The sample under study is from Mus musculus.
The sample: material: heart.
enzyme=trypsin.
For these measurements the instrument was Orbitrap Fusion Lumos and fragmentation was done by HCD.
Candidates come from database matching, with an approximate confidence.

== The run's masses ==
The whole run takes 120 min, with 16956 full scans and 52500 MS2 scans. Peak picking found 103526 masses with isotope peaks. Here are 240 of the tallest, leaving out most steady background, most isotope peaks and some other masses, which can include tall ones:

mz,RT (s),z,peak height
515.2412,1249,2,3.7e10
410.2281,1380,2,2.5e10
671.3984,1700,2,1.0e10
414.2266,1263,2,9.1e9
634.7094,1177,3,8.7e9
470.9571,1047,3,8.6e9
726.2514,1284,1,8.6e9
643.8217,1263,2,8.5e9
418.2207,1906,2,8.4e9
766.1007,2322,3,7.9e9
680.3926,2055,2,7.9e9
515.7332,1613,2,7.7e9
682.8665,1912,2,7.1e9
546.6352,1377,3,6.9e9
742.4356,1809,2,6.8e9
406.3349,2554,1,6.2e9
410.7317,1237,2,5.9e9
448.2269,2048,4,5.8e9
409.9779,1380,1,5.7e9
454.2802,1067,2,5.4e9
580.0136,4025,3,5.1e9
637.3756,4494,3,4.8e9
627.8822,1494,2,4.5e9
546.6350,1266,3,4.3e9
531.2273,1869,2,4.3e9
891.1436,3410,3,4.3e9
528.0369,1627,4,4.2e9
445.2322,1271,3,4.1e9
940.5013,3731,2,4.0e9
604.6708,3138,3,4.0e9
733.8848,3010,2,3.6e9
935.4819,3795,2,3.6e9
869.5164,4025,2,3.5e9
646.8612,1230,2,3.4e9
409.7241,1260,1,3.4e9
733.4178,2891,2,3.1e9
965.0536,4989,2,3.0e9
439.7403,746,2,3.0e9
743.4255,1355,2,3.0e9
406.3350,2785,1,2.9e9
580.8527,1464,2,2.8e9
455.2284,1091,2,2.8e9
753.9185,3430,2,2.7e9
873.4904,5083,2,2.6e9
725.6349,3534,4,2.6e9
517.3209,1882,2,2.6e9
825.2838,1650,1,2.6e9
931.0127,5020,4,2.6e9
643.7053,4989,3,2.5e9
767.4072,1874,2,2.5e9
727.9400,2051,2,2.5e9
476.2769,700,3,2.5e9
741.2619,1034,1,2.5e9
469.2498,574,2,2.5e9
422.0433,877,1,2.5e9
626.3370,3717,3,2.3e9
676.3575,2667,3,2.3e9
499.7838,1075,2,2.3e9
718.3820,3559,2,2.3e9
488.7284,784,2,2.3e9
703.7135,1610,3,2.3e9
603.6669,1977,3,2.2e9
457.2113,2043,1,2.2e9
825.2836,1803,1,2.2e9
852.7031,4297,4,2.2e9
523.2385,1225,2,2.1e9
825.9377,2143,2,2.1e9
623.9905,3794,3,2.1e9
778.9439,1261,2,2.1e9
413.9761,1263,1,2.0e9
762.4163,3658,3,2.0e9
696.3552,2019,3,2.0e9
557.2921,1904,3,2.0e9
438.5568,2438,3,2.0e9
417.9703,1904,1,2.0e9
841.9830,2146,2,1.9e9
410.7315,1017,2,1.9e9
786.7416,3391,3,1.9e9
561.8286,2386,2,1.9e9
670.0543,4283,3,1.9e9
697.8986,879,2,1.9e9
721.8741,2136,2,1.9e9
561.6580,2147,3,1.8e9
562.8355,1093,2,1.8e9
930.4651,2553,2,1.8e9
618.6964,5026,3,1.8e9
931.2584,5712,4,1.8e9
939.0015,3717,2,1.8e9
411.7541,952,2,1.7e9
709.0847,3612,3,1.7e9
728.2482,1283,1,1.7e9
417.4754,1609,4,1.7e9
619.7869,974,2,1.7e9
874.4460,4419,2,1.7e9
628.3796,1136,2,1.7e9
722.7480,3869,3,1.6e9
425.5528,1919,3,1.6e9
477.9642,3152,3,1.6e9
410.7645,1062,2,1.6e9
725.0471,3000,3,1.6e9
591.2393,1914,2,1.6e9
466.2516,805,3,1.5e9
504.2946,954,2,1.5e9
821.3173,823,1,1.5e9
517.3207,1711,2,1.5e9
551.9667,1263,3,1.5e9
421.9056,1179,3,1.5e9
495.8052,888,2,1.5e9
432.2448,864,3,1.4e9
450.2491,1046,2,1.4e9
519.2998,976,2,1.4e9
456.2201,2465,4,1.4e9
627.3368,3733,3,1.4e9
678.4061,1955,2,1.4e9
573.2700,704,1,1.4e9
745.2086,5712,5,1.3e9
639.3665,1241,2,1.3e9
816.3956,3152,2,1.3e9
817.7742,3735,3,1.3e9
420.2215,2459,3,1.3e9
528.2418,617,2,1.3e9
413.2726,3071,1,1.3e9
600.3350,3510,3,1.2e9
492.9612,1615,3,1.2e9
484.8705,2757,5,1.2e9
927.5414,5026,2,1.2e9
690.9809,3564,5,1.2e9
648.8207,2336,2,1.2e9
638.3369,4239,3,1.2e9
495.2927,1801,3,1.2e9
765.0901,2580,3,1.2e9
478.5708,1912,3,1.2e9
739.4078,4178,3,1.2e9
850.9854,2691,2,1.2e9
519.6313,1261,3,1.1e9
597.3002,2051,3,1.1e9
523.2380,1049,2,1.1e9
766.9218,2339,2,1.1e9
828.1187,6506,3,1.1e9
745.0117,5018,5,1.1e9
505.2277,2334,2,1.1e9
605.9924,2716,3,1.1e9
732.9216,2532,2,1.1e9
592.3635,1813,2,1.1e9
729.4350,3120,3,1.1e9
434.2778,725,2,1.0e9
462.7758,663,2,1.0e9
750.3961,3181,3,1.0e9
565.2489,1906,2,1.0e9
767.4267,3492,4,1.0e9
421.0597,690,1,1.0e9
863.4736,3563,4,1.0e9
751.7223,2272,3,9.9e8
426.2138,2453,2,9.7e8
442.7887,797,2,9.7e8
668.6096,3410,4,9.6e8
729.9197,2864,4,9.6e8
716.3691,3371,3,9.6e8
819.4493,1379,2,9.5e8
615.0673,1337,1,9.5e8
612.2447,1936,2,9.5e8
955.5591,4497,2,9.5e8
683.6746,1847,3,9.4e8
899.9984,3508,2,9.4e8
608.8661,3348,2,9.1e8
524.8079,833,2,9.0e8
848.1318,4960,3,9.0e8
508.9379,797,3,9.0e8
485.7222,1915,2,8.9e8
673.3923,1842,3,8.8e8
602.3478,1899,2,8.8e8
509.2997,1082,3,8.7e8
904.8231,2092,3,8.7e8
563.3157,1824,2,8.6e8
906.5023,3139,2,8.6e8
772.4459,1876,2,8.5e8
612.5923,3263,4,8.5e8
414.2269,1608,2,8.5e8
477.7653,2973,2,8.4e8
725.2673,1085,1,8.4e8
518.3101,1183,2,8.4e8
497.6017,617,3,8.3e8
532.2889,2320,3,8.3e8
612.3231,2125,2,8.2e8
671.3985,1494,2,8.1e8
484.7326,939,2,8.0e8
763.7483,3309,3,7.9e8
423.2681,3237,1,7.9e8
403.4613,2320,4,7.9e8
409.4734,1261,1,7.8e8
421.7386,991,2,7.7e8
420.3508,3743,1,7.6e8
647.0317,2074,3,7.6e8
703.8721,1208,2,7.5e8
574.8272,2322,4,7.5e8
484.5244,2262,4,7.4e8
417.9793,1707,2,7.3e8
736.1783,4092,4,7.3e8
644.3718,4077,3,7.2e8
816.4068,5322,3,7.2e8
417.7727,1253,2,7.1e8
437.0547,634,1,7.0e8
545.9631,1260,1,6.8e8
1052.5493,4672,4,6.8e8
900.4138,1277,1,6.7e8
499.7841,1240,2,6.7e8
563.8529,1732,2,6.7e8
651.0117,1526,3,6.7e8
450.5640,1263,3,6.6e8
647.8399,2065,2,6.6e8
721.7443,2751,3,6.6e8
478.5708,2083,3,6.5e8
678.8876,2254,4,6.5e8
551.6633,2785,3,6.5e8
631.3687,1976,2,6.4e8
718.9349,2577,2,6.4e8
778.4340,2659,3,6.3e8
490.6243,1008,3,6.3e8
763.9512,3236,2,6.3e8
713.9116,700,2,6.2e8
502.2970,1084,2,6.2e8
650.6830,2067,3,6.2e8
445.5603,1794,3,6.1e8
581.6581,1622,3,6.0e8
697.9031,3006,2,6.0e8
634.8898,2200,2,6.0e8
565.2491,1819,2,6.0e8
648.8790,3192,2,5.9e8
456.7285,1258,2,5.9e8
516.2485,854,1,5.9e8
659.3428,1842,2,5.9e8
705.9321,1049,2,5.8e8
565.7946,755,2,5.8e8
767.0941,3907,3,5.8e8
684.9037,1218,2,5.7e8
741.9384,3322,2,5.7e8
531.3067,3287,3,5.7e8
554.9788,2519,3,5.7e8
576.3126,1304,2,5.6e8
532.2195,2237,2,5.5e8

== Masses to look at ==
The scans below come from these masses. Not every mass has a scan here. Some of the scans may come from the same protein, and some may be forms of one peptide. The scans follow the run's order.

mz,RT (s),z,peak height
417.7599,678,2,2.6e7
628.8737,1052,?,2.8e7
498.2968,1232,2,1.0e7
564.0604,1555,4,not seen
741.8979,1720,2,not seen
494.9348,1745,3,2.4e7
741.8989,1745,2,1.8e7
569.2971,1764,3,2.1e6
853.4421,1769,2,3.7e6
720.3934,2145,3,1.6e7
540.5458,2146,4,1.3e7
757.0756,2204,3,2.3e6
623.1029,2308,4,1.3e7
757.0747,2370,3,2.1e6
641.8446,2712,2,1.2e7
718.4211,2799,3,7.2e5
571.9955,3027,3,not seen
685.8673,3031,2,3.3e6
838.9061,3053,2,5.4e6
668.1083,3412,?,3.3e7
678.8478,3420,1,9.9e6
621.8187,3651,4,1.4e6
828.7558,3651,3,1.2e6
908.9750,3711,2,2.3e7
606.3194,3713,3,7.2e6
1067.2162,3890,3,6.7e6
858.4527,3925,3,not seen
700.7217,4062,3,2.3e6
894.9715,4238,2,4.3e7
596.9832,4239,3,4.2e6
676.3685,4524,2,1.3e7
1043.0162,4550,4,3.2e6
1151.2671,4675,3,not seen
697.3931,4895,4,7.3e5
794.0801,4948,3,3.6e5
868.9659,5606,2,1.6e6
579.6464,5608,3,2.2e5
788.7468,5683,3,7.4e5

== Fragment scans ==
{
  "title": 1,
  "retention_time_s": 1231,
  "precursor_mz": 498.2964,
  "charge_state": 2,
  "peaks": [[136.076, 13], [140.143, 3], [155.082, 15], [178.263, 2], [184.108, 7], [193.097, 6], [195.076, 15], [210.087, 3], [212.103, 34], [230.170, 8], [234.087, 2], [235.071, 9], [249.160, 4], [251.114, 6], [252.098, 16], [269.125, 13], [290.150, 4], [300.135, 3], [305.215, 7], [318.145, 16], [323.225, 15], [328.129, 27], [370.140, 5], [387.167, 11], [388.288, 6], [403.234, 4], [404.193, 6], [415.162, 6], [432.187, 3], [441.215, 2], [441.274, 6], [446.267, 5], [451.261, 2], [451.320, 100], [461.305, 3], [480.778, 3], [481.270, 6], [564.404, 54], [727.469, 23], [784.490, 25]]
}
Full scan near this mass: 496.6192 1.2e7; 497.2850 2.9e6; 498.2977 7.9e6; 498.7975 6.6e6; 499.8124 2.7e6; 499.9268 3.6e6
Peptide: GPGYGIK(tmtpro) (confidence 0.55) / GPGGYIK(tmtpro) (confidence 0.30)
Source protein: 2-oxoisovalerate dehydrogenase subunit alpha, mitochondrial (Bckdha, P50136), if the peptide is right
Identified fragments under the best match:
y1: 451.320
y2: 564.404
y4: 784.490
b2: 155.082
b3: 212.103
b5: 432.187
a3: 184.108
a5: 404.193
internal PGY: 318.145
Y immonium: 136.076
intact tag: 305.215

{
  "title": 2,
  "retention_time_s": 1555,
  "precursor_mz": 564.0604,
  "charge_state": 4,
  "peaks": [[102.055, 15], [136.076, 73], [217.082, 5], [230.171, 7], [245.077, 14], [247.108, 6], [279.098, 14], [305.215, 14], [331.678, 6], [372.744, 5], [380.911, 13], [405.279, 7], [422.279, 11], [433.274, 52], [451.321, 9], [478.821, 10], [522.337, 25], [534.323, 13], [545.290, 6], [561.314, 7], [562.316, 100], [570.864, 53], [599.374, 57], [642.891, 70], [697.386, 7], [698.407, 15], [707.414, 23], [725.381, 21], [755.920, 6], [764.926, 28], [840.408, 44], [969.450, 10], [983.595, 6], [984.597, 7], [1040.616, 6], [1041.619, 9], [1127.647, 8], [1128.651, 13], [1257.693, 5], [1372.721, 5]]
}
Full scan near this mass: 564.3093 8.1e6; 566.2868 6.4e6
Peptide: (tmtpro)-QEYDESGPSIVHRK(tmtpro) (confidence 0.99)
Source protein: Actin, cytoplasmic 2 (Actg1, P63260) (or a close relative)
Identified fragments:
y1: 451.321
y3^2+: 372.744
y4^2+: 422.279
y5^2+: 478.821
y6^2+: 522.337
y7^2+: 570.864
y7^3+: 380.911
y8^2+: 599.374
y9^2+: 642.891
y10^2+: 707.414
y11^2+: 764.926
b1: 433.274
b2: 562.316
b3: 725.381
b4: 840.408
b5: 969.450
y10-18^2+: 698.407
y11-18^2+: 755.920
b2-17: 545.290
a1: 405.279
a2: 534.323
a3: 697.386
internal ES: 217.082
internal DE: 245.077
internal YD: 279.098
E immonium: 102.055
Y immonium: 136.076
intact tag: 305.215

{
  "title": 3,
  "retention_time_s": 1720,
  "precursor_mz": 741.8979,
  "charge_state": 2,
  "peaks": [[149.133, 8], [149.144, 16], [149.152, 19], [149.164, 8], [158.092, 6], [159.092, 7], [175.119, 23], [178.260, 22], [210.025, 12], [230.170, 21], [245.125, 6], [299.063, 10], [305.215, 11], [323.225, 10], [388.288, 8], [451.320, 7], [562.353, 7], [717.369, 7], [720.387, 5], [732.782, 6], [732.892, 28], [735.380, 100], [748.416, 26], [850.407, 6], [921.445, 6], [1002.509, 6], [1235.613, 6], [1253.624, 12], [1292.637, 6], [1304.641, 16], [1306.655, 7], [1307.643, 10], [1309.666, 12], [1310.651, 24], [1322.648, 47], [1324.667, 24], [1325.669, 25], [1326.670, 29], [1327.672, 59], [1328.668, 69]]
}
Peptide: EK(tmtpro)ADWSSLSR (confidence 0.80)
Source protein: Cytochrome c oxidase subunit 4 isoform 1, mitochondrial (Cox4i1, P19783), if the peptide is right
Identified fragments:
y1: 175.119
y6: 735.380
y7: 850.407
y8: 921.445
b2: 562.353
b4: 748.416
y1-17: 158.092
y2-17: 245.125
y6-18: 717.369
precursor-18^2+: 732.892
W immonium: 159.092
intact tag: 305.215

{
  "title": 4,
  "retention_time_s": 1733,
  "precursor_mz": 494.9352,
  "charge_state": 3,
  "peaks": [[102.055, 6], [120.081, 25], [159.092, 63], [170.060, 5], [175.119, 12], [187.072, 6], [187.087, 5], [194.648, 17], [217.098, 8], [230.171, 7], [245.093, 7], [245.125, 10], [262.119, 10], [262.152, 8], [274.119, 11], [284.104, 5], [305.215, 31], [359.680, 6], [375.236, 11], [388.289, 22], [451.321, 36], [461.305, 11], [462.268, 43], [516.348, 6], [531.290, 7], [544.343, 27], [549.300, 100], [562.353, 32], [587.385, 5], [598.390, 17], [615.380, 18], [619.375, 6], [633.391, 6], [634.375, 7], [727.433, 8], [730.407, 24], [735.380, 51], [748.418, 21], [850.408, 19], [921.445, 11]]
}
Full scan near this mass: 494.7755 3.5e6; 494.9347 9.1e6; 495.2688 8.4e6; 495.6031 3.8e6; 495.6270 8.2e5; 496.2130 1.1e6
Peptide: EK(tmtpro)ADWSSLSR (confidence 0.99)
Source protein: Cytochrome c oxidase subunit 4 isoform 1, mitochondrial (Cox4i1, P19783)
Identified fragments:
y1: 175.119
y2: 262.152
y3: 375.236
y4: 462.268
y5: 549.300
y6: 735.380
y7: 850.408
y8: 921.445
b2: 562.353
b3: 633.391
b4: 748.418
y2-17: 245.125
y5-18: 531.290
y6-17^2+: 359.680
b2-18: 544.343
b3-18: 615.380
b4-18: 730.407
a1: 102.055
internal AD: 187.072
internal WS: 274.119
internal K(tmtpro)AD: 619.375
W immonium: 159.092
intact tag: 305.215

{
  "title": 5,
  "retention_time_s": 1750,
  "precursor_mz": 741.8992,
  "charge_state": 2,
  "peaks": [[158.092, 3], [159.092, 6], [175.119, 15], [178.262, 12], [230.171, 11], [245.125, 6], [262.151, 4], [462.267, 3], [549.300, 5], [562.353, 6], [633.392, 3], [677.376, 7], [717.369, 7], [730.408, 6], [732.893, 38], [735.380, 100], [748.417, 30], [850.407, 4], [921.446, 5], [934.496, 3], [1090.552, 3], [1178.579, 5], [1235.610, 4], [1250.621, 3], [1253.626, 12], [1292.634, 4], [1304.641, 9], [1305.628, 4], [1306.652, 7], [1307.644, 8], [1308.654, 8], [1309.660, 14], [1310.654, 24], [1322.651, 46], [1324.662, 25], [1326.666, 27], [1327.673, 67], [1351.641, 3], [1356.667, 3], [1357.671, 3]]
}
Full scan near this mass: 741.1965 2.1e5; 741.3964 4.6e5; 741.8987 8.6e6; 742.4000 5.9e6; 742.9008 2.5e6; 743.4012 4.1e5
The same neutral mass as scan 4, at another charge and at about the same time. Shared peaks include that scan's b4, y1, y2, y4, y5, y6, y7 and y8.
Peptide: EK(tmtpro)ADWSSLSR (confidence 0.99)
Source protein: Cytochrome c oxidase subunit 4 isoform 1, mitochondrial (Cox4i1, P19783)
Identified fragments:
y1: 175.119
y2: 262.151
y4: 462.267
y5: 549.300
y6: 735.380
y7: 850.407
y8: 921.446
y9^2+: 677.376
b2: 562.353
b3: 633.392
b4: 748.417
b5: 934.496
y1-17: 158.092
y2-17: 245.125
y6-18: 717.369
b4-18: 730.408
b7-18: 1090.552
precursor-18^2+: 732.893
W immonium: 159.092

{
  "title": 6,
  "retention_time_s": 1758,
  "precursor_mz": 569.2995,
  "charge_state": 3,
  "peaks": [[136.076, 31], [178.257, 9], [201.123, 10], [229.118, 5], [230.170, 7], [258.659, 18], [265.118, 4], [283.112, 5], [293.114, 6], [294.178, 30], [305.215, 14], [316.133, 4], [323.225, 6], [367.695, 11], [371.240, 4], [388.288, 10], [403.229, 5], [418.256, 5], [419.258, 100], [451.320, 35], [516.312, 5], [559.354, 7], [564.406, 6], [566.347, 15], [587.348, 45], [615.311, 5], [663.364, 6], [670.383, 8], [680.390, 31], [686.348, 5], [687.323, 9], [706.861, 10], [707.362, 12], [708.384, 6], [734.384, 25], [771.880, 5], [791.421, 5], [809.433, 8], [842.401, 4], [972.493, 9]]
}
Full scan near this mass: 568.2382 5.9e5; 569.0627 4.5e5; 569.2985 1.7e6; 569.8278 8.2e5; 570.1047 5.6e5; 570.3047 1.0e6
Peptide: (tmtpro)-NPAM(ox)YENDK(tmtpro) (confidence 0.90)
Source protein: Cytochrome b-c1 complex subunit 8 (Uqcrq, Q9CQ69)
Identified fragments:
y1: 451.320
y2: 566.347
y3: 680.390
y4: 809.433
y5: 972.493
b1: 419.258
b2: 516.312
b3: 587.348
b4: 734.384
y3-17: 663.364
y4-18: 791.421
b4-64: 670.383
a3: 559.354
internal YE-28: 265.118
internal YE: 293.114
internal PAM(ox): 316.133
Y immonium: 136.076
intact tag: 305.215

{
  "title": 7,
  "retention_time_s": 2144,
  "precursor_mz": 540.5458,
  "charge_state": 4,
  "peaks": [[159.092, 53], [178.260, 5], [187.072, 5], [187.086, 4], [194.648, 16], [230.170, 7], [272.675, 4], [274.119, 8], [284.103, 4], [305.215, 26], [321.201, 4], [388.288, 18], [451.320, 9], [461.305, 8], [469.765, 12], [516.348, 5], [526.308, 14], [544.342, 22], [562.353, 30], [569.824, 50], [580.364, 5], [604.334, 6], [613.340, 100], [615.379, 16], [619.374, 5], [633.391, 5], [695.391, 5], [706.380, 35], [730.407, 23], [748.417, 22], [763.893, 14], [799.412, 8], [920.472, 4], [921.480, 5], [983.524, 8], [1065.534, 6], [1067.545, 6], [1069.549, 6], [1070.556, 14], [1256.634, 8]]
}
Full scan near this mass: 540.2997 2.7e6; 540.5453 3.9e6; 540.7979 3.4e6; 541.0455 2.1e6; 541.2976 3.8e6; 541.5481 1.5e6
Against scan 5, this peptide measures about 676.37 Da heavier. The peaks in common include scan 5's b2, b3 and b4.
Peptide: EK(tmtpro)ADWSSLSRDEK(tmtpro) (confidence 0.99)
Source protein: Cytochrome c oxidase subunit 4 isoform 1, mitochondrial (Cox4i1, P19783)
Identified fragments:
y1: 451.320
y2: 580.364
y3: 695.391
y5^2+: 469.765
y6^2+: 526.308
y7^2+: 569.824
y8^2+: 613.340
y9^2+: 706.380
y10^2+: 763.893
y11^2+: 799.412
b2: 562.353
b3: 633.391
b4: 748.417
y8-18^2+: 604.334
b2-18: 544.342
b2-18^2+: 272.675
b3-18: 615.379
b4-18: 730.407
internal AD: 187.072
internal WS: 274.119
internal K(tmtpro)AD: 619.374
W immonium: 159.092
intact tag: 305.215

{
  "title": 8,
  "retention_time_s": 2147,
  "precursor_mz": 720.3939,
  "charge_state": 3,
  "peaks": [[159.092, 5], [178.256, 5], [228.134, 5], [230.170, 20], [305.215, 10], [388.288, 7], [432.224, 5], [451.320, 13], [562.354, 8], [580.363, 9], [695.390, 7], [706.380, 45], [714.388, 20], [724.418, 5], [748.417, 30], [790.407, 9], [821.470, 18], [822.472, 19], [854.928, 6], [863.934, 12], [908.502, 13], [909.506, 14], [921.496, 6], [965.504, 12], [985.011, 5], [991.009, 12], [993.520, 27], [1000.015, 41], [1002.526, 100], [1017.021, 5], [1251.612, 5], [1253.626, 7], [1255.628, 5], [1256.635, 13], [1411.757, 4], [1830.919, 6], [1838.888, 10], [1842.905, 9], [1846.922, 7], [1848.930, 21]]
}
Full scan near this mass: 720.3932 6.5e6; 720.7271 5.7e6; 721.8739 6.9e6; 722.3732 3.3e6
Same neutral mass as scan 7, at another charge and at about the same time. Shared peaks include scan 7's b2, b4, y1, y2, y3 and y9^2+.
Peptide: EK(tmtpro)ADWSSLSRDEK(tmtpro) (confidence 0.80)
Source protein: Cytochrome c oxidase subunit 4 isoform 1, mitochondrial (Cox4i1, P19783), if the peptide is right
Identified fragments:
y1: 451.320
y2: 580.363
y3: 695.390
y9: 1411.757
y9^2+: 706.380
b2: 562.354
b4: 748.417
b11^2+: 790.407
b12^2+: 854.928
y5-17: 921.496
precursor-18^3+: 714.388
W immonium: 159.092
intact tag: 305.215

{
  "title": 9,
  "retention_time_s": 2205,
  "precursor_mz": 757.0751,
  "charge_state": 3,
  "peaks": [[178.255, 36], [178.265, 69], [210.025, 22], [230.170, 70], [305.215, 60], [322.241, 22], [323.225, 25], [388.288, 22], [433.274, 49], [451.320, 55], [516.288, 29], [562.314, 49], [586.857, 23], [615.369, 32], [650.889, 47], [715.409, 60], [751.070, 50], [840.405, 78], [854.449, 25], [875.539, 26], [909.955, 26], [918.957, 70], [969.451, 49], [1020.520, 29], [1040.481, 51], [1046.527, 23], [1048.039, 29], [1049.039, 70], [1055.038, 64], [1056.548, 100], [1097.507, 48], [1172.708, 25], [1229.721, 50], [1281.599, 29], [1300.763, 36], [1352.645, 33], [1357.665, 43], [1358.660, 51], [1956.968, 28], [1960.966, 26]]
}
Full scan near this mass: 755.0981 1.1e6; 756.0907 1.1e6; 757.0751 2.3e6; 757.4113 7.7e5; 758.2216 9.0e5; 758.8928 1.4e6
Peptide: (tmtpro)-QEYDESGPSIVH(ox)RK(tmtpro) (confidence 0.20) / (tmtpro)-QEYDESGP(ox)SIVHRK(tmtpro) (confidence 0.15)
Source protein: Actin, cytoplasmic 2 (Actg1, P63260) (or a close relative), if the peptide is right
Identified fragments under the best match:
y1: 451.320
y9: 1300.763
y9^2+: 650.889
y10^2+: 715.409
y12^2+: 854.449
b1: 433.274
b2: 562.314
b4: 840.405
b5: 969.451
b13^2+: 909.955
precursor-18^3+: 751.070
intact tag: 305.215

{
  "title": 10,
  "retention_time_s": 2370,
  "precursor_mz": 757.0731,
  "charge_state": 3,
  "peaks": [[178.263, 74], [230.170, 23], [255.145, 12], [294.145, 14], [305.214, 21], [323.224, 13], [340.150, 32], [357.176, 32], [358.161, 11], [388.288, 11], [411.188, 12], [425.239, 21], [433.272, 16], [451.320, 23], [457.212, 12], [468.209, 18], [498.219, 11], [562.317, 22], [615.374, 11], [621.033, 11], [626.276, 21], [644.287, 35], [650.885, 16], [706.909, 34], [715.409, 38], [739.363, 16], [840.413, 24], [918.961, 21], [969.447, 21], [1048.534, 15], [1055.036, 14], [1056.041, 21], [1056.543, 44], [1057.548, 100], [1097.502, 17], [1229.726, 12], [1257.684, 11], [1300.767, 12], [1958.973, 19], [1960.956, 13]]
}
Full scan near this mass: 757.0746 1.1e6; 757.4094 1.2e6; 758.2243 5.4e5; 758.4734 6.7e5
Peptide: (tmtpro)-QEYDESGPSIVH(ox)RK(tmtpro) (confidence 0.20) / (tmtpro)-QEYDESGP(ox)SIVHRK(tmtpro) (confidence 0.15)
Source protein: Actin, cytoplasmic 2 (Actg1, P63260) (or a close relative), if the peptide is right
Identified fragments under the best match:
y1: 451.320
y9: 1300.767
y9^2+: 650.885
y10^2+: 715.409
b1: 433.272
b2: 562.317
b4: 840.413
b5: 969.447
intact tag: 305.214

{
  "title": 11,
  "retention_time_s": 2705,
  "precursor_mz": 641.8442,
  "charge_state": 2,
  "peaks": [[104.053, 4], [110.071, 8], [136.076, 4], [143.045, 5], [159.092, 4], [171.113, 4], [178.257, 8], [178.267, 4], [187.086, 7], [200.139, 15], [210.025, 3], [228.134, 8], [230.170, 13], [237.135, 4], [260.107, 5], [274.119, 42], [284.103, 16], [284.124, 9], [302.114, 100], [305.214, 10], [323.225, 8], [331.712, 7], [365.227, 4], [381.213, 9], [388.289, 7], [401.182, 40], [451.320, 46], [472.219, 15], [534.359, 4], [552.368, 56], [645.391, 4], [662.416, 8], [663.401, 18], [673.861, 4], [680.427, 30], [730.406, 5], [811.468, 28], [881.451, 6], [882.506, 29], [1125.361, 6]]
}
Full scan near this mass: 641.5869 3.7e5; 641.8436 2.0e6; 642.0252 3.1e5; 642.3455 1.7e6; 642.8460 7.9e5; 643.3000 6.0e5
Peptide: DWVAMQTK(tmtpro) (confidence 0.99)
Source protein: Cytochrome c oxidase subunit 4 isoform 1, mitochondrial (Cox4i1, P19783)
Identified fragments:
y1: 451.320
y2: 552.368
y3: 680.427
y4: 811.468
y5: 882.506
b2: 302.114
b3: 401.182
b4: 472.219
y2-18: 534.359
y3-18: 662.416
y3-17: 663.401
b2-18: 284.103
a2: 274.119
internal VA: 171.113
internal MQ: 260.107
M immonium: 104.053
W immonium: 159.092
intact tag: 305.214

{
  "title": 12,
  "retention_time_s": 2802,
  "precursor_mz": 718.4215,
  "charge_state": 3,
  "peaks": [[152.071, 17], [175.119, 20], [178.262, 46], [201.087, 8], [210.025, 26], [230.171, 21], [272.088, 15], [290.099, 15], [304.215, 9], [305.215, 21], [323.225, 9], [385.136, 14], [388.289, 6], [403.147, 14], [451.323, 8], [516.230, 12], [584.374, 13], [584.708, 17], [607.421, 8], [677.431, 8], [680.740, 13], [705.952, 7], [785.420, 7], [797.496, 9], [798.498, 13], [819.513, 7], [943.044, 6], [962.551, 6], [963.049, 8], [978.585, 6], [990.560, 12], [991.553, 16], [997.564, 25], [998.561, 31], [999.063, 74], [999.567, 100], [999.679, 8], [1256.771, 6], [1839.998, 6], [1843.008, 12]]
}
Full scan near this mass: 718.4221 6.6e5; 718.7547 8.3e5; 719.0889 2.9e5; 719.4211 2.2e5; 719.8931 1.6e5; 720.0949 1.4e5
Peptide: (ac)-ASSDIQVK(tmtpro)ELEK(tmtpro)R (confidence 0.99)
Source protein: Stathmin (Stmn1, P54227)
Identified fragments:
y1: 175.119
y2: 607.421
y2^2+: 304.215
y5: 978.585
y6^2+: 705.952
y8^2+: 819.513
y12^3+: 680.740
b2: 201.087
b4: 403.147
b5: 516.230
b4-18: 385.136
intact tag: 305.215

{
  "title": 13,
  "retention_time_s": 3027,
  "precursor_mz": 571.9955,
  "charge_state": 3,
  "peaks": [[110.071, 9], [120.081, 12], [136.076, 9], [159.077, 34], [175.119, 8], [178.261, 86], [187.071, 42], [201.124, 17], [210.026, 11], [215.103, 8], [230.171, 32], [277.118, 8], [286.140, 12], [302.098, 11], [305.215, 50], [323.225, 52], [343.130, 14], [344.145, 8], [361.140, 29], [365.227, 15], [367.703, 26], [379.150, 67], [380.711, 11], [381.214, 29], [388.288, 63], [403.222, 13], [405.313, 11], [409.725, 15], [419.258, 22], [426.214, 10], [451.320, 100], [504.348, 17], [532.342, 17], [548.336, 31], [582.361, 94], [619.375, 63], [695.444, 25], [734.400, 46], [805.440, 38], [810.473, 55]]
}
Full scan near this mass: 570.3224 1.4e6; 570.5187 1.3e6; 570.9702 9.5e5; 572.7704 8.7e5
Peptide: DAK(tmtpro)DAVDLMK(tmtpro) (confidence 0.99)
Source protein: Serine hydrolase BPHL (Bphl, Q8R164)
Identified fragments:
y1: 451.320
y2: 582.361
y3: 695.444
y4: 810.473
b2: 187.071
b3: 619.375
b4: 734.400
b4^2+: 367.703
b5: 805.440
b5^2+: 403.222
a2: 159.077
internal VD: 215.103
internal DAV: 286.140
internal AK(tmtpro): 504.348
internal K(tmtpro)D: 548.336
intact tag: 305.215

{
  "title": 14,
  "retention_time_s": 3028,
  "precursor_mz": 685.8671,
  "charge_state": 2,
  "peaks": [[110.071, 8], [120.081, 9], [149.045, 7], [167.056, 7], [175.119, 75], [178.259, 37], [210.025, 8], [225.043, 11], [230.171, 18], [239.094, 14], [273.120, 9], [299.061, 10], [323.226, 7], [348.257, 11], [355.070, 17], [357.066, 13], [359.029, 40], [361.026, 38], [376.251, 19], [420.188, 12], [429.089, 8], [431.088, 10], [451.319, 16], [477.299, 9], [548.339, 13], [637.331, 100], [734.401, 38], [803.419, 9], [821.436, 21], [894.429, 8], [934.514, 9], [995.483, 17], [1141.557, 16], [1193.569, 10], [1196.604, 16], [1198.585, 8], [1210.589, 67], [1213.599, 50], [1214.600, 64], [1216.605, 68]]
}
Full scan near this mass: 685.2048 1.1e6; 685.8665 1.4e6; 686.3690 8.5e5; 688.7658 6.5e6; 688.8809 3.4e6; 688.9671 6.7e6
Peptide: (tmtpro)-ATAADSLFDR (confidence 0.99)
Source protein: DENN domain-containing protein 4C (Dennd4c, A6H8H2)
Identified fragments:
y1: 175.119
y5: 637.331
y8: 894.429
y9: 995.483
b1: 376.251
b2: 477.299
b3: 548.339
b5: 734.401
b6: 821.436
b7: 934.514
b9: 1196.604
y2-17: 273.120
y3-17: 420.188
b6-18: 803.419
a1: 348.257
F immonium: 120.081

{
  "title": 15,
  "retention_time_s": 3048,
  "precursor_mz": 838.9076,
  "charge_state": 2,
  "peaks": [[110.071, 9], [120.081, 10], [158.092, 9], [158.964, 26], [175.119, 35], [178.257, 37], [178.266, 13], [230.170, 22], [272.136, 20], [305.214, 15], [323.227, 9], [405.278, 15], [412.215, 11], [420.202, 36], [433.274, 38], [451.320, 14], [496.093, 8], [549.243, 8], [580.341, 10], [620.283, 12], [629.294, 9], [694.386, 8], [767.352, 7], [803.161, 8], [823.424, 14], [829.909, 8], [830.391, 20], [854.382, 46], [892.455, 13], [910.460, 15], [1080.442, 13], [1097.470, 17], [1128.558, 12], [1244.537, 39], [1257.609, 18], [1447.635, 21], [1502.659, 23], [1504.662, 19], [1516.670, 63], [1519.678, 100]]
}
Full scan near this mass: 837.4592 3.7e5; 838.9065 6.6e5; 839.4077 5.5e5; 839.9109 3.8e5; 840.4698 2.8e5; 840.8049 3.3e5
Peptide: (tmtpro)-QFNESFAEMNR (confidence 0.99)
Source protein: Cytochrome c oxidase subunit 4 isoform 1, mitochondrial (Cox4i1, P19783)
Identified fragments:
y1: 175.119
y3: 420.202
y4: 549.243
y5: 620.283
y6: 767.352
y7: 854.382
y9: 1097.470
y10: 1244.537
b1: 433.274
b2: 580.341
b3: 694.386
b4: 823.424
b5: 910.460
b7: 1128.558
b8: 1257.609
y1-17: 158.092
y2-17: 272.136
y9-17: 1080.442
b5-18: 892.455
a1: 405.278
precursor-17^2+: 830.391
F immonium: 120.081
intact tag: 305.214

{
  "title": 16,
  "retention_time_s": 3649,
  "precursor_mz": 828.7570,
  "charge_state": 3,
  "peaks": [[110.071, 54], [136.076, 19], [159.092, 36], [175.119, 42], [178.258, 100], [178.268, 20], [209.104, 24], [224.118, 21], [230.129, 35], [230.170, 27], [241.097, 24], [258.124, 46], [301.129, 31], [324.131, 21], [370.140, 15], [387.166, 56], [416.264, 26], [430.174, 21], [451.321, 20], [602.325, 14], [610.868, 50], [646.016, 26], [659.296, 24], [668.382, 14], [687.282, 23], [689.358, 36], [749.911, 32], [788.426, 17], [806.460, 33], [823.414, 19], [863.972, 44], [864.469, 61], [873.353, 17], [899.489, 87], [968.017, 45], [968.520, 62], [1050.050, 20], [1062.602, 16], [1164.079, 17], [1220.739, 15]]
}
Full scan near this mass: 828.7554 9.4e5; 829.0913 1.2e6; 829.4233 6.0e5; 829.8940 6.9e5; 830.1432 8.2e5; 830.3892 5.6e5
Peptide: WAEYHADIYDK(tmtpro)VSGELQR (confidence 0.99)
Source protein: 14 kDa phosphohistidine phosphatase (Phpt1, Q9DAK9)
Identified fragments:
y1: 175.119
y3: 416.264
y5: 602.325
y6: 689.358
y7: 788.426
y8: 1220.739
y8^2+: 610.868
y9^2+: 668.382
y10^2+: 749.911
y11^2+: 806.460
y12^2+: 863.972
y13^2+: 899.489
y14^2+: 968.017
b2: 258.124
b3: 387.166
b7: 873.353
a2: 230.129
internal HA: 209.104
internal YH: 301.129
internal HAD: 324.131
internal EYH: 430.174
H immonium: 110.071
Y immonium: 136.076
W immonium: 159.092
y12^2+ 13C: 864.469
y14^2+ 13C: 968.520

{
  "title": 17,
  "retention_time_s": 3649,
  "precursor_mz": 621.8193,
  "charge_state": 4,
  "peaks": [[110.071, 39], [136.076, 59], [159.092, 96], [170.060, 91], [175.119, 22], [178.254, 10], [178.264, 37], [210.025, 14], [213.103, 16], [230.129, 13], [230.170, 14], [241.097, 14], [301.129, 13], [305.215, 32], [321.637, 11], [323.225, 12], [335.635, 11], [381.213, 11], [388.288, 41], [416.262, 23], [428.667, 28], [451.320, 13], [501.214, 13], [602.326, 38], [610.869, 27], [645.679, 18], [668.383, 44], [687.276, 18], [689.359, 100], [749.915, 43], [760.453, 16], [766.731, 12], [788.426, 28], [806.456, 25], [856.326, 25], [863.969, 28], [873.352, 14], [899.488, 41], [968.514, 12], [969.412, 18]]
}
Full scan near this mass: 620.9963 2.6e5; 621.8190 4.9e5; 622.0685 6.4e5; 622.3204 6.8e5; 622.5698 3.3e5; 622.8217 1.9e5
The same neutral mass as scan 16, at another charge and at about the same time. Recurring here: scan 16's y6, y7, y8^2+, y9^2+, y10^2+, y11^2+, y12^2+ and y13^2+.
Peptide: WAEYHADIYDK(tmtpro)VSGELQR (confidence 0.99)
Source protein: 14 kDa phosphohistidine phosphatase (Phpt1, Q9DAK9)
Identified fragments:
y1: 175.119
y3: 416.262
y5: 602.326
y6: 689.359
y7: 788.426
y8^2+: 610.869
y9^2+: 668.383
y10^2+: 749.915
y11^2+: 806.456
y12^2+: 863.969
y13^2+: 899.488
y14^3+: 645.679
y17^3+: 766.731
b7: 873.352
a2: 230.129
internal YH: 301.129
internal AEYH: 501.214
H immonium: 110.071
Y immonium: 136.076
W immonium: 159.092
intact tag: 305.215

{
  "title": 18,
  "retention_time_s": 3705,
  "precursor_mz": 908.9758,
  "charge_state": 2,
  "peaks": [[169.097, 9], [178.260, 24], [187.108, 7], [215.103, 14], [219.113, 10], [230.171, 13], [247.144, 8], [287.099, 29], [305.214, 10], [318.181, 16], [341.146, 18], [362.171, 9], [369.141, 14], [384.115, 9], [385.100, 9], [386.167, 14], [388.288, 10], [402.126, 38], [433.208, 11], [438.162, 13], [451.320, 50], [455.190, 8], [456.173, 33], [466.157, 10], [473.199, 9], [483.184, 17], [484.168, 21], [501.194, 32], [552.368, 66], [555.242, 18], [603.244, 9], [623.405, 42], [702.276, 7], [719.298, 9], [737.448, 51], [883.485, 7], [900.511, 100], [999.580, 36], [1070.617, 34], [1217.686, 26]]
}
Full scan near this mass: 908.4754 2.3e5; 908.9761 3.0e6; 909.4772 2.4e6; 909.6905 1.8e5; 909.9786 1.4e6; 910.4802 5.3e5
Peptide: VDGNDVFAVYNATK(tmtpro) (confidence 0.99)
Source protein: 2-oxoisovalerate dehydrogenase subunit alpha, mitochondrial (Bckdha, P50136)
Identified fragments:
y1: 451.320
y2: 552.368
y3: 623.405
y4: 737.448
y5: 900.511
y6: 999.580
y7: 1070.617
y8: 1217.686
b2: 215.103
b4: 386.167
b5: 501.194
y5-17: 883.485
b4-17: 369.141
b5-18: 483.184
b5-17: 484.168
a2: 187.108
a5: 473.199
internal FA: 219.113
internal VF: 247.144
internal DGN: 287.099
internal VFA: 318.181
internal DVF: 362.171
internal DGND: 402.126
internal DVFA: 433.208
intact tag: 305.214

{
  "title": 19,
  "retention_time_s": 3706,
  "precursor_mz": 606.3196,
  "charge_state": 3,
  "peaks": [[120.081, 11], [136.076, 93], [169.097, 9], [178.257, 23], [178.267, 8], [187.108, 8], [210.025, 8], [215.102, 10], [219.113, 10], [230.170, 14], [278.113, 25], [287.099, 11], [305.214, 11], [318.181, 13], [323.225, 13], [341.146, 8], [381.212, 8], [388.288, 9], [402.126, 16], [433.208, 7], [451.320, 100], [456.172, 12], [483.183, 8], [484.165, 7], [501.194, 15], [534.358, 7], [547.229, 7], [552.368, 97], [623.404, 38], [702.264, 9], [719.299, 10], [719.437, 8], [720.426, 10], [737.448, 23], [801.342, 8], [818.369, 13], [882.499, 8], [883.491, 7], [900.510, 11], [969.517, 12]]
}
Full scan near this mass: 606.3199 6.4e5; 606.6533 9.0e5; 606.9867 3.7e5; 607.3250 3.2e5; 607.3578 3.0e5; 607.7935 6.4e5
Same neutral mass as scan 18, at another charge and at about the same time. Recurring here: that scan's b2, b5, y1, y2, y3, y4 and y5.
Peptide: VDGNDVFAVYNATK(tmtpro) (confidence 0.99)
Source protein: 2-oxoisovalerate dehydrogenase subunit alpha, mitochondrial (Bckdha, P50136)
Identified fragments:
y1: 451.320
y2: 552.368
y3: 623.404
y4: 737.448
y5: 900.510
b2: 215.102
b5: 501.194
b8: 818.369
y2-18: 534.358
y4-18: 719.437
y4-17: 720.426
y5-18: 882.499
y5-17: 883.491
b5-18: 483.183
b5-17: 484.165
b8-17: 801.342
a2: 187.108
internal FA: 219.113
internal YN: 278.113
internal DGN: 287.099
internal VFA: 318.181
internal DGND: 402.126
internal DVFA: 433.208
F immonium: 120.081
Y immonium: 136.076
intact tag: 305.214

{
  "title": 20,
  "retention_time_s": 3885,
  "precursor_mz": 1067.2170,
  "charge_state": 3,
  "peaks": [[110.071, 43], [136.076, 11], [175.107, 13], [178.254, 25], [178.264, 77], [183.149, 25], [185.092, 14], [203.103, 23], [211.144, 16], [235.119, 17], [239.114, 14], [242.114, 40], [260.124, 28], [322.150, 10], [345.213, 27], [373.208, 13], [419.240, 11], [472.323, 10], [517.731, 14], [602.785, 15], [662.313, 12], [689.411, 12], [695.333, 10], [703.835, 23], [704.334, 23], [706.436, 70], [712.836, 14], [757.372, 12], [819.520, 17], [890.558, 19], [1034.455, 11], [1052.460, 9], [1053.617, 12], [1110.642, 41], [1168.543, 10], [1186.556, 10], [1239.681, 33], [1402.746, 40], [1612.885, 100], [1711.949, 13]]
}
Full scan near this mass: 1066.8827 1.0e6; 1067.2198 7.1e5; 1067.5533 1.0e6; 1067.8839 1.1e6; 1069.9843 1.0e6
Peptide: TTGIVM(ox)DSGDGVTHTVPIYEGYALPHAILR (confidence 0.75) / TTGIVMDSGDGVTH(ox)TVPIYEGYALPHAILR (confidence 0.15)
Source protein: Actin, cytoplasmic 2 (Actg1, P63260) (or a close relative)
Identified fragments under the best match:
y4: 472.323
y6: 706.436
y7: 819.520
y8: 890.558
y9: 1053.617
y10: 1110.642
y11: 1239.681
y12: 1402.746
y14: 1612.885
y15: 1711.949
b2: 203.103
b3: 260.124
b4: 373.208
y6-17: 689.411
b2-18: 185.092
b3-18: 242.114
b8-64: 757.372
b13-64: 1186.556
a2: 175.107
a4: 345.213
internal PI-28: 183.149
internal PI: 211.144
internal PH: 235.119
internal TH: 239.114
internal ALPH: 419.240
H immonium: 110.071
Y immonium: 136.076

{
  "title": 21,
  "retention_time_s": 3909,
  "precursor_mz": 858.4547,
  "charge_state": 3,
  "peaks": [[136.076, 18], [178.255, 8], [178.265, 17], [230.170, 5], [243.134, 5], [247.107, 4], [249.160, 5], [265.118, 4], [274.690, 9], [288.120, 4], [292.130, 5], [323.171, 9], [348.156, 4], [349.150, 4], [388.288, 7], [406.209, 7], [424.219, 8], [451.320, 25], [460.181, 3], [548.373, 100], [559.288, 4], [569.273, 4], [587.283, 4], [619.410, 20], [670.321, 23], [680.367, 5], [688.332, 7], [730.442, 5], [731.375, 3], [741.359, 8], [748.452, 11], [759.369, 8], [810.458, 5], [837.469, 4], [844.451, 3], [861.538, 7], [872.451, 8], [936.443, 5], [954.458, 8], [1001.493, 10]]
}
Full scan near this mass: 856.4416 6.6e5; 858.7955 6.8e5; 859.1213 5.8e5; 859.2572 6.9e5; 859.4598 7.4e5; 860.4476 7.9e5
Peptide: LYTEGYQVPPGATYTAIEAPK(tmtpro) (confidence 0.90)
Source protein: NADH dehydrogenase [ubiquinone] iron-sulfur protein 2, mitochondrial (Ndufs2, Q91WD5)
Identified fragments:
y1: 451.320
y2: 548.373
y2^2+: 274.690
y3: 619.410
y4: 748.452
y5: 861.538
y13^2+: 810.458
b8: 954.458
y4-18: 730.442
b8-18: 936.443
a2: 249.160
internal IE: 243.134
internal YT-18: 247.107
internal YT: 265.118
internal TEG: 288.120
internal YQ: 292.130
internal PPGA: 323.171
internal GYQ: 349.150
internal PPGAT: 424.219
internal PPGATY: 587.283
Y immonium: 136.076

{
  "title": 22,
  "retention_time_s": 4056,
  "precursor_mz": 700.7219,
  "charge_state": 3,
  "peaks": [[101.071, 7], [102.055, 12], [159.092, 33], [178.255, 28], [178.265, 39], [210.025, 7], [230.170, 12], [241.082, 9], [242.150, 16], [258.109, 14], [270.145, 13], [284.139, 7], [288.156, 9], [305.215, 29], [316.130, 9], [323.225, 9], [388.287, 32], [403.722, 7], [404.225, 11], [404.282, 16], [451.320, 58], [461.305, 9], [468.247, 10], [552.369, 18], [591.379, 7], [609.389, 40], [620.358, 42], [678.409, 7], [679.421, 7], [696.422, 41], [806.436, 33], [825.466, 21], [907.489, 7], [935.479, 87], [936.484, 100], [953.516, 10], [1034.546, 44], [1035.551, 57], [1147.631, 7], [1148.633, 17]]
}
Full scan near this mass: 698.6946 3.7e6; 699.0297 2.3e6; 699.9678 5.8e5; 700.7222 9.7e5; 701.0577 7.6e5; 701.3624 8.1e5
Peptide: (tmtpro)-VSEWEVIQESGTK(tmtpro) (confidence 0.99)
Source protein: Ubiquitin carboxyl-terminal hydrolase 13 (Usp13, Q5BKP2)
Identified fragments:
y1: 451.320
y2: 552.369
y3: 609.389
y4: 696.422
y5: 825.466
y6: 953.516
b1: 404.282
b3: 620.358
b4: 806.436
b5: 935.479
b6: 1034.546
b7: 1147.631
y3-18: 591.379
y4-18: 678.409
a5: 907.489
internal IQ: 242.150
internal QE: 258.109
internal EW: 316.130
Q immonium: 101.071
E immonium: 102.055
W immonium: 159.092
intact tag: 305.215
b5 13C: 936.484
b6 13C: 1035.551

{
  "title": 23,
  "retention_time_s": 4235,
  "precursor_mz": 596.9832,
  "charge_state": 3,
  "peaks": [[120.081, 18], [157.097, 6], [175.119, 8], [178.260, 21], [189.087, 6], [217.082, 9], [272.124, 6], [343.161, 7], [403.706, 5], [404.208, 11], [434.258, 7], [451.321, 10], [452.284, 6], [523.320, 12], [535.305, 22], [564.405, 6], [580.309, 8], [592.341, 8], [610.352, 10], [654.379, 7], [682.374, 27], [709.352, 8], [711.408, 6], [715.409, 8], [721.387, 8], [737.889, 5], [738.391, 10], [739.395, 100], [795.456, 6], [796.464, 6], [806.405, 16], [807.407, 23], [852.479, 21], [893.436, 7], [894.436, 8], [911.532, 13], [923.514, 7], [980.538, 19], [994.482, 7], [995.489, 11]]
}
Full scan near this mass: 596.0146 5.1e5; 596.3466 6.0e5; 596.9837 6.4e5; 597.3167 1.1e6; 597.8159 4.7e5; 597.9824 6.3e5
Peptide: (tmtpro)-ETFLTSPEELYR (confidence 0.99)
Source protein: Activator of 90 kDa heat shock protein ATPase homolog 1 (Ahsa1, Q8BK64)
Identified fragments:
y1: 175.119
y4: 580.309
y5: 709.352
y6: 806.405
y6^2+: 403.706
y7: 893.436
y8: 994.482
b1: 434.258
b2: 535.305
b3: 682.374
b4: 795.456
a3: 654.379
F immonium: 120.081

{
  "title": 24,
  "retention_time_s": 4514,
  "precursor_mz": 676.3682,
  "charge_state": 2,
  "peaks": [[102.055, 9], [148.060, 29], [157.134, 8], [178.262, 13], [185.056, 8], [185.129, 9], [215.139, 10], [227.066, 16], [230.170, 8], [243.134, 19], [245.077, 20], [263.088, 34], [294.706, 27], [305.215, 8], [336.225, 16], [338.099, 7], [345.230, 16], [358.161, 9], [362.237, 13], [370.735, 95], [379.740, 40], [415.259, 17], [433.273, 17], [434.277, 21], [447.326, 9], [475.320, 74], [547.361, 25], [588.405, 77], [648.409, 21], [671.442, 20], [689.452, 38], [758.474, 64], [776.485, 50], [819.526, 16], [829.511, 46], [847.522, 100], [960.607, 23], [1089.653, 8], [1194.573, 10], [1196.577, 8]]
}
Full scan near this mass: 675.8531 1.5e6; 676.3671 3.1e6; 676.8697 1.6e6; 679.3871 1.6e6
Peptide: (tmtpro)-GILTSALEDE (confidence 0.99)
Source protein: Phosphatidate cytidylyltransferase 2 (Cds2, Q99L43)
Identified fragments:
y1: 148.060
y2: 263.088
b1: 362.237
b2: 475.320
b3: 588.405
b4: 689.452
b5: 776.485
b6: 847.522
b7: 960.607
b8: 1089.653
y2-18: 245.077
b4-18: 671.442
b5-18: 758.474
b6-18: 829.511
a2: 447.326
a6: 819.526
internal AL-28: 157.134
internal AL: 185.129
internal LT: 215.139
internal LE: 243.134
internal LED: 358.161
E immonium: 102.055
intact tag: 305.215

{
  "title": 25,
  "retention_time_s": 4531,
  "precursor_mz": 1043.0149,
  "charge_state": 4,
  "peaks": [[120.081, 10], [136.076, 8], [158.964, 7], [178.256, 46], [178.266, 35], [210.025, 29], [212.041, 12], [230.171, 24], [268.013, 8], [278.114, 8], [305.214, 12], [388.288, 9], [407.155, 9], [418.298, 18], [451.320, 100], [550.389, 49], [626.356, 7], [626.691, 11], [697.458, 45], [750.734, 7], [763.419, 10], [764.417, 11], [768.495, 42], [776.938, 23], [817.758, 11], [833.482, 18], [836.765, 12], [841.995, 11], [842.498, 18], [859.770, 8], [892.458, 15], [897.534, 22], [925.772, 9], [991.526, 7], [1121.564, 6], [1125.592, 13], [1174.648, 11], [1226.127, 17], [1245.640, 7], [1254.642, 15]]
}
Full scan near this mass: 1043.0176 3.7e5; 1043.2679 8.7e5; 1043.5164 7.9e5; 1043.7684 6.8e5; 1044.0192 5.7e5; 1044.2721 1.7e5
Peptide: unidentified

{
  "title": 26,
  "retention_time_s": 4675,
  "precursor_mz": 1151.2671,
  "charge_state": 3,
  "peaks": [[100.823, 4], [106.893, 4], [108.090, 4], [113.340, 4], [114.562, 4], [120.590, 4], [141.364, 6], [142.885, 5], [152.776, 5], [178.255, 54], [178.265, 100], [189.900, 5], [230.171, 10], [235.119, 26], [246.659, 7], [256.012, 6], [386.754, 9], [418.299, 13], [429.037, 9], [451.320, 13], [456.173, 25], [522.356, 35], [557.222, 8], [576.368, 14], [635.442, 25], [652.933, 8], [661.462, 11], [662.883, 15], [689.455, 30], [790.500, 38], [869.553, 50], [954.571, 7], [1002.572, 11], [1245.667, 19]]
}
Peptide: (tmtpro)-LGTITPDGADVYSFQEEGPVSDPHLAK(tmtpro) (confidence 0.90)
Source protein: Ubiquitin carboxyl-terminal hydrolase 13 (Usp13, Q5BKP2)
Identified fragments:
y1: 451.320
y2: 522.356
y3: 635.442
y4^2+: 386.754
y5: 869.553
y10^2+: 662.883
b1: 418.299
b3: 576.368
b4: 689.455
b5: 790.500
b7: 1002.572
b10: 1245.667
a4: 661.462
internal PH: 235.119
internal PDGAD: 456.173

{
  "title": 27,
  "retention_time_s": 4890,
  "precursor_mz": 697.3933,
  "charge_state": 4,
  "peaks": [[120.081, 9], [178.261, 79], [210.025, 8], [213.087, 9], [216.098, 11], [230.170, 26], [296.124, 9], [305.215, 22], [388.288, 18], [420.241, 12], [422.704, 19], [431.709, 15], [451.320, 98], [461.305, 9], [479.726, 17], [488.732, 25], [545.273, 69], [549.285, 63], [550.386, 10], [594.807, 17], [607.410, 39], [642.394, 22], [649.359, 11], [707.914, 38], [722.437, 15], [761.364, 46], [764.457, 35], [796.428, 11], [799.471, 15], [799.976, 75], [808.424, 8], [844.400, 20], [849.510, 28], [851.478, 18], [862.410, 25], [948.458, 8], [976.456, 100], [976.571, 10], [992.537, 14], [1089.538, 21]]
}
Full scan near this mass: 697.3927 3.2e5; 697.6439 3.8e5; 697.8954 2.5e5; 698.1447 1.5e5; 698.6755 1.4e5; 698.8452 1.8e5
Peptide: (tmtpro)-DEPDTNLVALMK(tmtpro)EDGVK(tmtpro) (confidence 0.99)
Source protein: Activator of 90 kDa heat shock protein ATPase homolog 1 (Ahsa1, Q8BK64)
Identified fragments:
y1: 451.320
y2: 550.386
y3: 607.410
y4: 722.437
y5: 851.478
y6^2+: 642.394
y7^2+: 707.914
y8^2+: 764.457
y9^2+: 799.976
y10^2+: 849.510
b1: 420.241
b2: 549.285
b4: 761.364
b5: 862.410
b6: 976.456
b7: 1089.538
b5-18: 844.400
a6: 948.458
internal PD: 213.087
internal TN: 216.098
internal MK(tmtpro)ED: 808.424
intact tag: 305.215

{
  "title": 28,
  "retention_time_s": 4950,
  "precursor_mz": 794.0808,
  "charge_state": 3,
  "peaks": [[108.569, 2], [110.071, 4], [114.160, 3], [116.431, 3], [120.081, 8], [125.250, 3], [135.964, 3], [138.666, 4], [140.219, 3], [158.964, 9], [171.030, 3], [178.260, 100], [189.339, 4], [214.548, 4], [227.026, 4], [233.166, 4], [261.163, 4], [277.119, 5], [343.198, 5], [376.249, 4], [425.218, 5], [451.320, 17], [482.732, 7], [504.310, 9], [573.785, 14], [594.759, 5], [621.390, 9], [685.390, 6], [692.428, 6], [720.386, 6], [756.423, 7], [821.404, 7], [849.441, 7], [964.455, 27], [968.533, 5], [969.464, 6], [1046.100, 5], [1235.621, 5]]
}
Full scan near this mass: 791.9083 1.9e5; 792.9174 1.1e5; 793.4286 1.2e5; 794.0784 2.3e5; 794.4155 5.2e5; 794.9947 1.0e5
Peptide: (tmtpro)-AQSEEDLSALFEASM(ox)K(tmtpro) (confidence 0.99)
Source protein: Hydroxyacid-oxoacid transhydrogenase, mitochondrial (Adhfe1, Q8R0N6)
Identified fragments:
y1: 451.320
y3: 685.390
y3^2+: 343.198
y4: 756.423
b1: 376.249
b2: 504.310
b4: 720.386
b6: 964.455
b9: 1235.621
y3-64: 621.390
y4-64: 692.428
y6-64: 968.533
F immonium: 120.081

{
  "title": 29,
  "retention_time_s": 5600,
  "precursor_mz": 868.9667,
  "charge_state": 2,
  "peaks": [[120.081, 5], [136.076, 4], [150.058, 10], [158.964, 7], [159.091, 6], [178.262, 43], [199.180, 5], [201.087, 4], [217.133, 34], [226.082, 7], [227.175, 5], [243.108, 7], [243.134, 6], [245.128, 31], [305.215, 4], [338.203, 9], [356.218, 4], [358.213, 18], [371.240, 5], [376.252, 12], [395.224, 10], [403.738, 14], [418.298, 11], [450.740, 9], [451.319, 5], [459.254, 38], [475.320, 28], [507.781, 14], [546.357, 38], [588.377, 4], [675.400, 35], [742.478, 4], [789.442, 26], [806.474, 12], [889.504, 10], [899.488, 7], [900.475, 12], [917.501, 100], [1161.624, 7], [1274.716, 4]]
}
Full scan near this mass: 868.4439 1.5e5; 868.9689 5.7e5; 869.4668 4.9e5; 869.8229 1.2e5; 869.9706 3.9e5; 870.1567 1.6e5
Peptide: (tmtpro)-AVAENQPFLIEAM (confidence 0.99)
Source protein: 2-oxoisovalerate dehydrogenase subunit alpha, mitochondrial (Bckdha, P50136)
Identified fragments:
y1: 150.058
b1: 376.252
b2: 475.320
b3: 546.357
b4: 675.400
b5: 789.442
b6: 917.501
b8: 1161.624
b9: 1274.716
b6-18: 899.488
b6-17: 900.475
a6: 889.504
internal LI-28: 199.180
internal AE: 201.087
internal PF-28: 217.133
internal LI: 227.175
internal NQ: 243.108
internal IE: 243.134
internal PF: 245.128
internal LIE: 356.218
internal PFL: 358.213
F immonium: 120.081
intact tag: 305.215

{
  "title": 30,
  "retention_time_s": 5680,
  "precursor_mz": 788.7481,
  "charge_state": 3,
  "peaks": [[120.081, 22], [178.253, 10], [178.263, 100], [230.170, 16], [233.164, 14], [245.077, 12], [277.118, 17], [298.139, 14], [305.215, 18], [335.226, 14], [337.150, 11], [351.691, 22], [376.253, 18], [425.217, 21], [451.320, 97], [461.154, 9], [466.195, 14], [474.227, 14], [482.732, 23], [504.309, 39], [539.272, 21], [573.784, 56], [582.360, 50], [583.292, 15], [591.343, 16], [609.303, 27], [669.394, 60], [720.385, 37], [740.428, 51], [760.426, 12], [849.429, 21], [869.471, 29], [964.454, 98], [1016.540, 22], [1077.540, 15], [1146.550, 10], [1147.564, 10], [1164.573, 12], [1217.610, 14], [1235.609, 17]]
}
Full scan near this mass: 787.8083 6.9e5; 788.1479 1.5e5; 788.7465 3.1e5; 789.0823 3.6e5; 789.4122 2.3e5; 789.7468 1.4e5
Compared with scan 28, this peptide measures about 16.00 Da lighter. The peaks in common include that scan's b1, b2, b4, b6, b9 and y1. Moved by the same mass: that scan's y3 to 669.394, y4 to 740.428.
Peptide: (tmtpro)-AQSEEDLSALFEASMK(tmtpro) (confidence 0.99)
Source protein: Hydroxyacid-oxoacid transhydrogenase, mitochondrial (Adhfe1, Q8R0N6)
Identified fragments:
y1: 451.320
y2: 582.360
y3: 669.394
y4: 740.428
y5: 869.471
y6: 1016.540
b1: 376.253
b2: 504.309
b3: 591.343
b4: 720.385
b5: 849.429
b6: 964.454
b7: 1077.540
b8: 1164.573
b9: 1235.609
b8-18: 1146.550
internal ED: 245.077
internal FE: 277.118
internal SEED: 461.154
F immonium: 120.081
intact tag: 305.215

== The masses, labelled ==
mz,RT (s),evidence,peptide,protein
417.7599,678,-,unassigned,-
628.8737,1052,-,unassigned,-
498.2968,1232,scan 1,GPGYGIK(tmtpro) (uncertain),"Bckdha, if the peptide is right"
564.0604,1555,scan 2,(tmtpro)-QEYDESGPSIVHRK(tmtpro),Actg1 (or a close relative)
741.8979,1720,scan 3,EK(tmtpro)ADWSSLSR (uncertain),"Cox4i1, if the peptide is right"
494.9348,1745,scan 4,EK(tmtpro)ADWSSLSR,Cox4i1
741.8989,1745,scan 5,EK(tmtpro)ADWSSLSR,Cox4i1
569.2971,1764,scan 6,(tmtpro)-NPAM(ox)YENDK(tmtpro),Uqcrq
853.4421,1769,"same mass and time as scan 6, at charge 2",(tmtpro)-NPAM(ox)YENDK(tmtpro),Uqcrq
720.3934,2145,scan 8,EK(tmtpro)ADWSSLSRDEK(tmtpro) (uncertain),"Cox4i1, if the peptide is right"
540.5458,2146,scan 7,EK(tmtpro)ADWSSLSRDEK(tmtpro),Cox4i1
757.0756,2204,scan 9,(tmtpro)-QEYDESGPSIVH(ox)RK(tmtpro) (only a guess),"Actg1 (or a close relative), if the peptide is right"
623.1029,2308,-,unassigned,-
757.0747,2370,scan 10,(tmtpro)-QEYDESGPSIVH(ox)RK(tmtpro) (only a guess),"Actg1 (or a close relative), if the peptide is right"
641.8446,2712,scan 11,DWVAMQTK(tmtpro),Cox4i1
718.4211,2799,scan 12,(ac)-ASSDIQVK(tmtpro)ELEK(tmtpro)R,Stmn1
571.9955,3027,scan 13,DAK(tmtpro)DAVDLMK(tmtpro),Bphl
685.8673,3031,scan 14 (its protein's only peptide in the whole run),(tmtpro)-ATAADSLFDR,Dennd4c (rests on one peptide)
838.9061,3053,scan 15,(tmtpro)-QFNESFAEMNR,Cox4i1
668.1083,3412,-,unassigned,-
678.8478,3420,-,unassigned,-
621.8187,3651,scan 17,WAEYHADIYDK(tmtpro)VSGELQR,Phpt1
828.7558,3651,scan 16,WAEYHADIYDK(tmtpro)VSGELQR,Phpt1
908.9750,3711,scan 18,VDGNDVFAVYNATK(tmtpro),Bckdha
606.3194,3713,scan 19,VDGNDVFAVYNATK(tmtpro),Bckdha
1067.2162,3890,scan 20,TTGIVM(ox)DSGDGVTHTVPIYEGYALPHAILR (site uncertain),Actg1 (or a close relative)
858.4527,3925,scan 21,LYTEGYQVPPGATYTAIEAPK(tmtpro),Ndufs2
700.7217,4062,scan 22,(tmtpro)-VSEWEVIQESGTK(tmtpro),Usp13
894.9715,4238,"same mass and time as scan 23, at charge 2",(tmtpro)-ETFLTSPEELYR,Ahsa1
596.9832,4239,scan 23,(tmtpro)-ETFLTSPEELYR,Ahsa1
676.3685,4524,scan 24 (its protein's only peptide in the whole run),(tmtpro)-GILTSALEDE,Cds2 (rests on one peptide)
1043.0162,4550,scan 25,unassigned,-
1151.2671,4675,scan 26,(tmtpro)-LGTITPDGADVYSFQEEGPVSDPHLAK(tmtpro),Usp13
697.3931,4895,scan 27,(tmtpro)-DEPDTNLVALMK(tmtpro)EDGVK(tmtpro),Ahsa1
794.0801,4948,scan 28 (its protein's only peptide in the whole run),(tmtpro)-AQSEEDLSALFEASM(ox)K(tmtpro),Adhfe1 (rests on one peptide)
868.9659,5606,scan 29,(tmtpro)-AVAENQPFLIEAM,Bckdha
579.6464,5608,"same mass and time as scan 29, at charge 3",(tmtpro)-AVAENQPFLIEAM,Bckdha
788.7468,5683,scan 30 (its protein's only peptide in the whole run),(tmtpro)-AQSEEDLSALFEASMK(tmtpro),Adhfe1 (rests on one peptide)

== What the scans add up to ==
- Scans 2 and 20: 2 peptides of Actin, cytoplasmic 2 (Actg1, P63260). These scans cover residues 148-177 and 360-373 of its 375 residues. Each could also come from a close relative. Scans 9 and 10 may belong here too.
- Scans 4, 5, 7, 11 and 15: 4 peptides of Cytochrome c oxidase subunit 4 isoform 1, mitochondrial (Cox4i1, P19783). These scans cover residues 66-78, 85-95 and 136-143 of its 169 residues. Scans 3 and 8 may belong here too.
- Scans 18, 19 and 29: 2 peptides of 2-oxoisovalerate dehydrogenase subunit alpha, mitochondrial (Bckdha, P50136). These scans cover residues 295-308 and 314-326 of its 442 residues. Scan 1 may belong here too.
- Scans 22 and 26: 2 peptides of Ubiquitin carboxyl-terminal hydrolase 13 (Usp13, Q5BKP2). These scans cover residues 258-284 and 312-324 of its 858 residues.
- Scans 23 and 27: 2 peptides of Activator of 90 kDa heat shock protein ATPase homolog 1 (Ahsa1, Q8BK64). These scans cover residues 126-142 and 213-224 of its 338 residues.